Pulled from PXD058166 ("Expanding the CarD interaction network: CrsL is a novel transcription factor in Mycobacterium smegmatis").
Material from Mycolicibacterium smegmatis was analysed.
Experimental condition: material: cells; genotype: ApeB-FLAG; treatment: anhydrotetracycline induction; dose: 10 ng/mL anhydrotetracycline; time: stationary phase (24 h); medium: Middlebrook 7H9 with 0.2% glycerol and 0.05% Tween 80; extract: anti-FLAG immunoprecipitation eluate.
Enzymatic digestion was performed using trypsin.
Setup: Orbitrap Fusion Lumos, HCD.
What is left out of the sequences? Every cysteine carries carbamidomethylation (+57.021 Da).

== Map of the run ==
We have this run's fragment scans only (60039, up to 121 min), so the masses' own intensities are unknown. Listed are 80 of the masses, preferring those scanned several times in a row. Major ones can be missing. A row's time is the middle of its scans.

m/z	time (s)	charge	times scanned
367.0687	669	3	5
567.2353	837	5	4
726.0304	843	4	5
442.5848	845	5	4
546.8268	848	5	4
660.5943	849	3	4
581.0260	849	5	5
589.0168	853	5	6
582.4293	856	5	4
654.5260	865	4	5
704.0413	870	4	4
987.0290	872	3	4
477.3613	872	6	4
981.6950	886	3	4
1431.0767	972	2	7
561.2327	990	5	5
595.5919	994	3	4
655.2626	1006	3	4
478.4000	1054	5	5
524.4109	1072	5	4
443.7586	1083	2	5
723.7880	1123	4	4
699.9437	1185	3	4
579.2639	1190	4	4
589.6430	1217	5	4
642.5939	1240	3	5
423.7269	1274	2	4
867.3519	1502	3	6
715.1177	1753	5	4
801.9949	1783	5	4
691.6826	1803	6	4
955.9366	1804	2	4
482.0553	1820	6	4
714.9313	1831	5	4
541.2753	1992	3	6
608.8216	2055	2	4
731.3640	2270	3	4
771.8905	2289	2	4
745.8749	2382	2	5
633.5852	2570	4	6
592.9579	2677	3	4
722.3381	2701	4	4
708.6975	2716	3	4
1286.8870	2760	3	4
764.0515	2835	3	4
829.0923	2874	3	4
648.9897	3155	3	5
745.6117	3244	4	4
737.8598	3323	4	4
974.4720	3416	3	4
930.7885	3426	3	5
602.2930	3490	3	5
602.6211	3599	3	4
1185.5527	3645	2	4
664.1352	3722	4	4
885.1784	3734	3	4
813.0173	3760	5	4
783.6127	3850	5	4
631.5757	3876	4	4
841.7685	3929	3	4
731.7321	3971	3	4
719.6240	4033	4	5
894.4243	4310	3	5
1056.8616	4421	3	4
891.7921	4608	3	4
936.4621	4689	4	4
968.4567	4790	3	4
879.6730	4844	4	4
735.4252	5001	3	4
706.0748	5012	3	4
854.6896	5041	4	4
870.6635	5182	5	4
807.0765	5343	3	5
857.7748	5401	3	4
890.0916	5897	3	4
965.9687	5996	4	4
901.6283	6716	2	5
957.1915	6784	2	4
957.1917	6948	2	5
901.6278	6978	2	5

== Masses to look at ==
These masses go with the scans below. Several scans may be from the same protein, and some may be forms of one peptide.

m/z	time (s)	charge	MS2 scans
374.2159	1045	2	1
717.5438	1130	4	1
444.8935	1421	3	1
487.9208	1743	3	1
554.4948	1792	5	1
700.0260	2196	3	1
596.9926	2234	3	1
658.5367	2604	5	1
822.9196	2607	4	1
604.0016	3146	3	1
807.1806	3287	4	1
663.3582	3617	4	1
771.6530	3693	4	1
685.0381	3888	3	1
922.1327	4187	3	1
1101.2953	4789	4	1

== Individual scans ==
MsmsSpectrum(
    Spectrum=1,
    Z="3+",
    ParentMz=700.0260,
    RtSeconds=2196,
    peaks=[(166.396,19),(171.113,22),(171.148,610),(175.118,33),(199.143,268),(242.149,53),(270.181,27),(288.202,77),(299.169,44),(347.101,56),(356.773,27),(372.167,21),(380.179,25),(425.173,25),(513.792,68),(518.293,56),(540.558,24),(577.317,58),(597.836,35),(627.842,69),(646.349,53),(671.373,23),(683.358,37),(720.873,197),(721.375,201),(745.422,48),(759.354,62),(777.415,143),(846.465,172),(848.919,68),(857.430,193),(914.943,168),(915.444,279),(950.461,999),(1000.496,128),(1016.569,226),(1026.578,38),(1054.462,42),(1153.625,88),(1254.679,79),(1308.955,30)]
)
Putative peptide: VVADCLGETHGLTVQTEIR
Posterior probability: 99%
Source protein: Universal stress protein MSMEG_3950/MSMEI_3859 (MSMEG_3950, A0QZA1)
Assigned peaks:
mz,ion
171.113,internal-VA
171.148,a2
175.118,y1
199.143,b2
270.181,b3
288.202,y2
347.101,internal-ADC
425.173,internal-GETH
518.293,y4
577.317,y10 2+
627.842,y11 2+
646.349,y5
683.358,y12-H2O 2+
720.873,y13 2+
721.375,y13 2+ 13C
745.422,y6
777.415,y14 2+
846.465,y7
848.919,y15-NH3 2+
857.430,y15 2+
914.943,y16 2+
915.444,y16 2+ 13C
950.461,y17 2+
1016.569,y9
1153.625,y10
1254.679,y11

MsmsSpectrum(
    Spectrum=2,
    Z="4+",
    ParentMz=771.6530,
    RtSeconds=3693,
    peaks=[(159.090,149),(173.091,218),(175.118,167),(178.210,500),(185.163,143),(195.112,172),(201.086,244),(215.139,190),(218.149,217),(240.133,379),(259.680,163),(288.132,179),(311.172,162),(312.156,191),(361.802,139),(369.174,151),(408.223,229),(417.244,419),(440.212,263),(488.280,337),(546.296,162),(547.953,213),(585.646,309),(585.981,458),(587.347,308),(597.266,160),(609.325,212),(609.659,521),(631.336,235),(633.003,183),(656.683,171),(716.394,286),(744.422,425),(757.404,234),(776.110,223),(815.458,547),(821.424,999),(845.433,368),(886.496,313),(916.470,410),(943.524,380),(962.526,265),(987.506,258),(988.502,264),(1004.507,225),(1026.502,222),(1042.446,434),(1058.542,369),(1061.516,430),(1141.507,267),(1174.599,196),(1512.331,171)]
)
Putative peptide: AEPAAPAPVEKPTAAPVDEIAAAAEEVAAQAK
Posterior probability: 90%
Source protein: Histone-like protein Hns (MSMEG_6438, A0R663)
Assigned peaks:
mz,ion
173.091,a2
201.086,b2
218.149,y2
240.133,internal-PAA
311.172,internal-AAPA
312.156,internal-PVD
369.174,b4
408.223,internal-PAAPA
417.244,y4
440.212,b5
488.280,y5
587.347,y6
716.394,y7
845.433,y8
916.470,y9
987.506,y10
988.502,y10 13C
1058.542,y11

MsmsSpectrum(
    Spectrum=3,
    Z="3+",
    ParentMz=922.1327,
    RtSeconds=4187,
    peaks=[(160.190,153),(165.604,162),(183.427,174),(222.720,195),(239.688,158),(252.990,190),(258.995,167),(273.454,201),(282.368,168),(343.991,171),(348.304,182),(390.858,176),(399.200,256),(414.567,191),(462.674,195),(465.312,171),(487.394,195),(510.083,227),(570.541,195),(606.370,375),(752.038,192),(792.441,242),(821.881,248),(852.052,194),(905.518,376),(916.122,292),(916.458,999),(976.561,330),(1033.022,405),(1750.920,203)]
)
Putative peptide: QPAFQQYAQQVADNAQALADGFVKR
Posterior probability: 60%
Source protein: Serine hydroxymethyltransferase (glyA, A0R2V7), if the peptide is right
Assigned peaks:
mz,ion
606.370,y5
792.441,y7
905.518,y8
916.122,prec-H2O 3+
916.458,prec-NH3 3+
976.561,y9
1033.022,y19 2+

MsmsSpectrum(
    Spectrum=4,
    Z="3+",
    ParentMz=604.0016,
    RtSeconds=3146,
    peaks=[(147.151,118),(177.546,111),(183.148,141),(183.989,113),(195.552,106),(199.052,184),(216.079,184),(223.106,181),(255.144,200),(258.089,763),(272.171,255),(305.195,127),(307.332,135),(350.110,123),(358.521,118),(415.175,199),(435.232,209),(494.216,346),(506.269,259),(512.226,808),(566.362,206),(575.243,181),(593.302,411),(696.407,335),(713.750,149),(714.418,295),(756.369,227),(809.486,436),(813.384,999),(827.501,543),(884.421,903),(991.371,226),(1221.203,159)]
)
Putative peptide: EFKPLVLVAGYSAYPR
Posterior probability: 99%
Source protein: Serine hydroxymethyltransferase (glyA, A0R2V7)
Assigned peaks:
mz,ion
255.144,y2-NH3
272.171,y2
435.232,y3
506.269,y4
593.302,y5
696.407,b6-H2O
714.418,b6
756.369,y6
809.486,b7-H2O
813.384,y7
827.501,b7
884.421,y8

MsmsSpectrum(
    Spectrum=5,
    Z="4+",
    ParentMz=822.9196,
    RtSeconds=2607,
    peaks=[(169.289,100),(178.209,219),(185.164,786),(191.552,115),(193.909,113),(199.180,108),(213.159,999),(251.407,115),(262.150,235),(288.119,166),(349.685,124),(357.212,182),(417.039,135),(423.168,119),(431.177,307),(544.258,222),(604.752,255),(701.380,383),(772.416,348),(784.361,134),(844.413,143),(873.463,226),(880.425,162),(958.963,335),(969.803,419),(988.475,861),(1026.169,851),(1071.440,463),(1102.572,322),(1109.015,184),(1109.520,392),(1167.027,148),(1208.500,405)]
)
Putative peptide: VLLGSTSTSLLHYASGPVVVVHGDDQAAHDSR
Posterior probability: 90%
Source protein: Universal stress protein MSMEG_3950/MSMEI_3859 (MSMEG_3950, A0QZA1)
Assigned peaks:
mz,ion
185.164,a2
213.159,b2
262.150,y2
604.752,y11 2+
784.361,y7
958.963,y19 2+
988.475,y29 3+
1026.169,y30 3+
1071.440,y10
1109.015,y21 2+
1109.520,y21 2+ 13C
1208.500,y11

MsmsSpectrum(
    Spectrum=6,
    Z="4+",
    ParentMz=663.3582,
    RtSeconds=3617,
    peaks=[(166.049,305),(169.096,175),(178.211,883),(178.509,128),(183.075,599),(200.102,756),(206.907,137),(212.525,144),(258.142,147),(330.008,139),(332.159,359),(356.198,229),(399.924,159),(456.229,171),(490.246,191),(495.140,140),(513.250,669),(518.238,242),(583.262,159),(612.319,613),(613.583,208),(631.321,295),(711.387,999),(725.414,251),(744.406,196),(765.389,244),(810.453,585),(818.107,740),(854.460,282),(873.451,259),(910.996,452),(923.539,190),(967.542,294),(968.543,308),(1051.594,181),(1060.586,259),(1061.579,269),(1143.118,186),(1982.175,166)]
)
Putative peptide: AQPAYWLLEEAKQAQLVVVGSHGR
Posterior probability: 99%
Source protein: Universal stress protein MSMEG_3950/MSMEI_3859 (MSMEG_3950, A0QZA1)
Assigned peaks:
mz,ion
169.096,internal-PA
183.075,b2-NH3
200.102,b2
332.159,internal-PAY
356.198,y7 2+
456.229,y4
513.250,y5
518.238,internal-PAYW
612.319,y6
613.583,y22 4+
631.321,internal-PAYWL
711.387,y7
725.414,y14 2+
744.406,internal-PAYWLL
810.453,y8
854.460,y16 2+
910.996,y17 2+
923.539,y9
967.542,y18 2+
1051.594,y10
1060.586,y19 2+

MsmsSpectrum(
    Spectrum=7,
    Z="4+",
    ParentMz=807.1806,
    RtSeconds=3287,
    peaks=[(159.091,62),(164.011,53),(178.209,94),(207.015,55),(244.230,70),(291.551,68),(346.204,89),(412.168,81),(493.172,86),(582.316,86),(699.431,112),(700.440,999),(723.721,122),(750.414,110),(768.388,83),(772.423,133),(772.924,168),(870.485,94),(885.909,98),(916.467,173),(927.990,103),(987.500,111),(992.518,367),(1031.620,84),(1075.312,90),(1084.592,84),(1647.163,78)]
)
Putative peptide: KAE[Methyl]PAAPAPVEKPTAAPVDEIAAAAEEVAAQAK
Posterior probability: 20%
Other possibilities: K[Methyl]AEPAAPAPVEKPTAAPVDEIAAAAEEVAAQAK [15%]
Source protein: Histone-like protein Hns (MSMEG_6438, A0R663), if the peptide is right
Assigned peaks, assuming the first:
mz,ion
346.204,y3
582.316,b6
750.414,b8
772.423,b16 2+
772.924,b16 2+ 13C
870.485,b18 2+
916.467,y9
927.990,b19 2+
987.500,y10
992.518,b20 2+
1084.592,b22 2+

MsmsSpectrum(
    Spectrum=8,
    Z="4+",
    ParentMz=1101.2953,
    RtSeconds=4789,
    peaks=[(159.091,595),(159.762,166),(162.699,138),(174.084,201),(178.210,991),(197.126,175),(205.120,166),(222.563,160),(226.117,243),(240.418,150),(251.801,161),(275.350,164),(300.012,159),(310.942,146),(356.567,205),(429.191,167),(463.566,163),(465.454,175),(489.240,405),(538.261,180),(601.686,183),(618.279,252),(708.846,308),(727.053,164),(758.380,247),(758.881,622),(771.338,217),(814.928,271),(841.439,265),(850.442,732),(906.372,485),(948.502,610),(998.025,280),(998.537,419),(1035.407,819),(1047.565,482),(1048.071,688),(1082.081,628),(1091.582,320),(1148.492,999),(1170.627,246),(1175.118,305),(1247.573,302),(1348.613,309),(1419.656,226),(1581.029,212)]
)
Putative peptide: EASLHDAPITLMHVIAPVVVSWPAGPYMATVLECQEENAR
Posterior probability: 90%
Source protein: Universal stress protein MSMEG_3950/MSMEI_3859 (MSMEG_3950, A0QZA1)
Assigned peaks:
mz,ion
159.091,immonium W
197.126,internal-PV
226.117,internal-PAG
489.240,y4
538.261,b5
618.279,y5
708.846,b13 2+
758.380,b14 2+
814.928,b15 2+
841.439,b16-H2O 2+
850.442,b16 2+
906.372,y7
948.502,b18 2+
998.025,b19 2+
1035.407,y8
1047.565,b20 2+
1048.071,b20 2+ 13C
1082.081,b21-H2O 2+
1148.492,y9
1175.118,b22-H2O 2+
1247.573,y10
1348.613,y11
1419.656,y12

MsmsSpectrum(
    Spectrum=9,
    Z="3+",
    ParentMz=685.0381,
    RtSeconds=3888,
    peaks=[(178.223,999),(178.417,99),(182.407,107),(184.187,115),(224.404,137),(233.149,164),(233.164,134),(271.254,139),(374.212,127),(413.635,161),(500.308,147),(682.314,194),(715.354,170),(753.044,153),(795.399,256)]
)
Putative peptide: VHAASSELLSANPLYPGLTL
Posterior probability: 60%
Source protein: Serine hydroxymethyltransferase (glyA, A0R2V7), if the peptide is right
Assigned peaks:
mz,ion
233.149,y2
500.308,y5
682.314,b7
795.399,b8

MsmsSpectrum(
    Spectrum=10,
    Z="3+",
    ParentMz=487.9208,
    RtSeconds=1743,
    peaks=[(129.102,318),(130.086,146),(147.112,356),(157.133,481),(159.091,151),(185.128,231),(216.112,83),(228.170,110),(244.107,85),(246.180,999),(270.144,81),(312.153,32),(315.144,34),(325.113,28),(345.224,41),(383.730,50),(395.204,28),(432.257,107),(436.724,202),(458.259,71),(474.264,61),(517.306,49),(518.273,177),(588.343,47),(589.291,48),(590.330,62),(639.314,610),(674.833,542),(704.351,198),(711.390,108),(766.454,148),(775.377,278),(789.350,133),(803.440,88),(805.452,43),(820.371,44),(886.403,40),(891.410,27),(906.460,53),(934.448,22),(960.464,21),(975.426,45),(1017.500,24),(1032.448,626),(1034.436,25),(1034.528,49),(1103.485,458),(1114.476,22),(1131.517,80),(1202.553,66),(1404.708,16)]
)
Putative peptide: LAGWQERYPDVK
Posterior probability: 99%
Source protein: Universal stress protein MSMEG_3950/MSMEI_3859 (MSMEG_3950, A0QZA1)
Assigned peaks:
mz,ion
129.102,y1-H2O
130.086,y1-NH3
147.112,y1
157.133,a2
159.091,immonium W
185.128,b2
216.112,internal-GW-CO
228.170,y2-H2O
244.107,internal-GW
246.180,y2
312.153,internal-PDV
315.144,internal-WQ
458.259,y4
639.314,y10 2+
674.833,y11 2+
906.460,y7
1017.500,y8-NH3
1034.528,y8
Probably co-isolated: THLVSPAVAAATAVR [z=3] - y3 345.224, y5 517.306, y6 588.343, b8 805.452

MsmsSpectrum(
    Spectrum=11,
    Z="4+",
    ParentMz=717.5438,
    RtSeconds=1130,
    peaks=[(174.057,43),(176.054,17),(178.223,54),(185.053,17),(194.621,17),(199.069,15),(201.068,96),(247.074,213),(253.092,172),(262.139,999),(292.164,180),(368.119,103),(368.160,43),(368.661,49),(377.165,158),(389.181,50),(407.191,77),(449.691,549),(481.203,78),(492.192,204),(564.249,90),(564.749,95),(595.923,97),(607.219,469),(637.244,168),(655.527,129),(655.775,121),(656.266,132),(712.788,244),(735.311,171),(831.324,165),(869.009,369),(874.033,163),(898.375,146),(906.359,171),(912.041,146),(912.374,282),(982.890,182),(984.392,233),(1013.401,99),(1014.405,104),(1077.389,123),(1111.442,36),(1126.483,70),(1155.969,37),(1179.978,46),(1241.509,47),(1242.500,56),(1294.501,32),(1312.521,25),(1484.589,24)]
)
Putative peptide: none found

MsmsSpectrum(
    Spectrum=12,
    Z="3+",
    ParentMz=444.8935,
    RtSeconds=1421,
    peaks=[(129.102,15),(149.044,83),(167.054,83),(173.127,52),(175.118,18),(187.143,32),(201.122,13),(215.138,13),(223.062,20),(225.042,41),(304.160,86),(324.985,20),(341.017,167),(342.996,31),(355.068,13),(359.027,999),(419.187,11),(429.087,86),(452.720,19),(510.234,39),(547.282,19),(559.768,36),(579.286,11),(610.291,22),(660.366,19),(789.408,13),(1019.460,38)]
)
Putative peptide: ITVDDELKDER
Posterior probability: 99%
Source protein: MmpS5 protein (MSMEG_3495, A0QY11)
Assigned peaks:
mz,ion
175.118,y1
187.143,a2
215.138,b2
304.160,y2
419.187,y3
452.720,y7 2+
510.234,y8 2+
547.282,y4
559.768,y9 2+
610.291,y10 2+
660.366,y5
789.408,y6
1019.460,y8

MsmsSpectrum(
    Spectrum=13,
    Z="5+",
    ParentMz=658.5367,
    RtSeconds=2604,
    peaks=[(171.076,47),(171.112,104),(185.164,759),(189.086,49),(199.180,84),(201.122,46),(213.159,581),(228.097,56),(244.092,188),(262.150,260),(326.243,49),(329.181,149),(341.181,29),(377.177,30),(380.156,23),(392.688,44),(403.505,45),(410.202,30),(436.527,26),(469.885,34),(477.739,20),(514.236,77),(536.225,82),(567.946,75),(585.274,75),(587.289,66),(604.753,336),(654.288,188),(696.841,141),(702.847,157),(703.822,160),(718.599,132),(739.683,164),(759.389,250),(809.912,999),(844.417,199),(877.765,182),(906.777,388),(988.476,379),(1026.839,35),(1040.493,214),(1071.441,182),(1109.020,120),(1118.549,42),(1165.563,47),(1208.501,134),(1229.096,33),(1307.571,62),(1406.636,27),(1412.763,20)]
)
The same neutral mass as scan 5, in a different charge state and at about the same time. Shared peaks include scan 5's b2, y2, y10, y11, y11 2+, y21 2+ and y29 3+.
Putative peptide: VLLGSTSTSLLHYASGPVVVVHGDDQAAHDSR
Posterior probability: 99%
Source protein: Universal stress protein MSMEG_3950/MSMEI_3859 (MSMEG_3950, A0QZA1)
Assigned peaks:
mz,ion
171.076,internal-ST-H2O
171.112,internal-LG
185.164,a2
189.086,internal-ST
201.122,internal-SL
213.159,b2
244.092,internal-DQ
262.150,y2
326.243,b3
341.181,internal-SGPV
377.177,y3
392.688,y7 2+
403.505,y11 3+
436.527,y12 3+
514.236,y4
536.225,y10 2+
567.946,y16 3+
585.274,y5
604.753,y11 2+
654.288,y12 2+
703.822,y13 2+
739.683,y21 3+
877.765,y25 3+
906.777,y26 3+
988.476,y29 3+
1040.493,y20 2+
1071.441,y10
1109.020,y21 2+
1165.563,y22 2+
1208.501,y11
1307.571,y12
1406.636,y13

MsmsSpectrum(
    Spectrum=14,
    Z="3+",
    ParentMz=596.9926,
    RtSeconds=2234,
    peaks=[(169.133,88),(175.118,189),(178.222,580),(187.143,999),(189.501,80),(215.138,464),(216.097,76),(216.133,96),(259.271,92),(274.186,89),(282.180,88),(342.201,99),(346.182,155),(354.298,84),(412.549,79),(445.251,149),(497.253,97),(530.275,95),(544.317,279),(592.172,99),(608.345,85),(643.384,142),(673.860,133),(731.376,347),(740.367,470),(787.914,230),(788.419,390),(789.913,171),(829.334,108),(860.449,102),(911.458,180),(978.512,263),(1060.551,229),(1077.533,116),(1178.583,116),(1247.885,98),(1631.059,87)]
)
Putative peptide: TLIDASKSAQMVVVGNR
Posterior probability: 99%
Source protein: Universal stress protein MSMEG_3950/MSMEI_3859 (MSMEG_3950, A0QZA1)
Assigned peaks:
mz,ion
175.118,y1
187.143,a2
215.138,b2
216.133,internal-SK
342.201,internal-LID
346.182,y3
445.251,y4
544.317,y5
643.384,y6
673.860,y13 2+
731.376,y14 2+
787.914,y15 2+
788.419,y15 2+ 13C
1060.551,y10

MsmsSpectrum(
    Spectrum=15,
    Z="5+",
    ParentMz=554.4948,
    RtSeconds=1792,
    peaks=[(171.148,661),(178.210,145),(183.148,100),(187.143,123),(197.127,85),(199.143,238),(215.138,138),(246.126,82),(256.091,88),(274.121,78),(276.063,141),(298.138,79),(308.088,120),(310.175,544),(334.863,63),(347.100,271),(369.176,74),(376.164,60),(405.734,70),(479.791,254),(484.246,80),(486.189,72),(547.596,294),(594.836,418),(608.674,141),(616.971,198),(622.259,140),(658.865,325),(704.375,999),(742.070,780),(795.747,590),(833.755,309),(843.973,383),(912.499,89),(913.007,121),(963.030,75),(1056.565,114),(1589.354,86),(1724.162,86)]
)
Relative to scan 1, this peptide measures about 670.38 Da heavier. The peaks in common include scan 1's b2. Shifted by that mass, divided by the ion's charge: scan 1's y10 2+ to 912.499 (y16 2+ here), y11 2+ to 963.030 (y17 2+ here).
Putative peptide: VVADCLGETHGLTVQTEIRKESVAR
Posterior probability: 90%
Source protein: Universal stress protein MSMEG_3950/MSMEI_3859 (MSMEG_3950, A0QZA1)
Assigned peaks:
mz,ion
171.148,a2
187.143,internal-LT-CO
197.127,internal-LT-H2O
199.143,b2
215.138,internal-LT
246.126,internal-CL-CO
274.121,internal-CL
276.063,internal-DC
347.100,internal-ADC
479.791,y8 2+
594.836,y10 2+
608.674,y16 3+
658.865,y11 2+
704.375,y19 3+
742.070,y20 3+
833.755,y22 3+
843.973,y15 2+
912.499,y16 2+
913.007,y16 2+ 13C
963.030,y17 2+

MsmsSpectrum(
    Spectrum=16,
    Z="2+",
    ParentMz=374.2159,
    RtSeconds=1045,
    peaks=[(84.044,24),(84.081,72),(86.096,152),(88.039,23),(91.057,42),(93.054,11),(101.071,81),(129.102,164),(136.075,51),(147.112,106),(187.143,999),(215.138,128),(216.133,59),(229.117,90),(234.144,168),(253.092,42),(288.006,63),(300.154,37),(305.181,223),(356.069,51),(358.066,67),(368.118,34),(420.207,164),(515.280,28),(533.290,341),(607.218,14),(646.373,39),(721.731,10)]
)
Putative peptide: TLIDASK
Posterior probability: 99%
Source protein: Universal stress protein MSMEG_3950/MSMEI_3859 (MSMEG_3950, A0QZA1)
Assigned peaks:
mz,ion
84.081,immonium K-NH3
86.096,immonium L/I
88.039,immonium D
129.102,y1-H2O
147.112,y1
187.143,a2
215.138,b2
216.133,y2-H2O
229.117,internal-ID
234.144,y2
300.154,internal-IDA
305.181,y3
420.207,y4
515.280,y5-H2O
533.290,y5
646.373,y6

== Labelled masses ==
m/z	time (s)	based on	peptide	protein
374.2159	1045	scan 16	TLIDASK	MSMEG_3950
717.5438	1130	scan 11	unknown	-
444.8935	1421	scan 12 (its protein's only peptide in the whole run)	ITVDDELKDER	MmpS5 protein (A0QY11) (rests on one peptide)
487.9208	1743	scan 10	LAGWQERYPDVK	MSMEG_3950
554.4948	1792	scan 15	VVADCLGETHGLTVQTEIRKESVAR	MSMEG_3950
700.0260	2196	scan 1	VVADCLGETHGLTVQTEIR	MSMEG_3950
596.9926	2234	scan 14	TLIDASKSAQMVVVGNR	MSMEG_3950
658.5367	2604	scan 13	VLLGSTSTSLLHYASGPVVVVHGDDQAAHDSR	MSMEG_3950
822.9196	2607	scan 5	VLLGSTSTSLLHYASGPVVVVHGDDQAAHDSR	MSMEG_3950
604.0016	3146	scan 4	EFKPLVLVAGYSAYPR	glyA
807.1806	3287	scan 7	KAE[Methyl]PAAPAPVEKPTAAPVDEIAAAAEEVAAQAK (only a guess)	Histone-like protein Hns (A0R663), if the peptide is right
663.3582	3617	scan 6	AQPAYWLLEEAKQAQLVVVGSHGR	MSMEG_3950
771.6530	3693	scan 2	AEPAAPAPVEKPTAAPVDEIAAAAEEVAAQAK	Histone-like protein Hns (A0R663)
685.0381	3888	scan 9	VHAASSELLSANPLYPGLTL (uncertain)	glyA, if the peptide is right
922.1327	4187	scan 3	QPAFQQYAQQVADNAQALADGFVKR (uncertain)	glyA, if the peptide is right
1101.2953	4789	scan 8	EASLHDAPITLMHVIAPVVVSWPAGPYMATVLECQEENAR	MSMEG_3950

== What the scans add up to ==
- Scans 1, 5, 6, 8, 10, 13, 14, 15 and 16: 8 peptides of Universal stress protein MSMEG_3950/MSMEI_3859 (MSMEG_3950, A0QZA1). These scans cover residues 30-69, 78-119, 127-158, 223-234 and 242-265 of its 294 residues.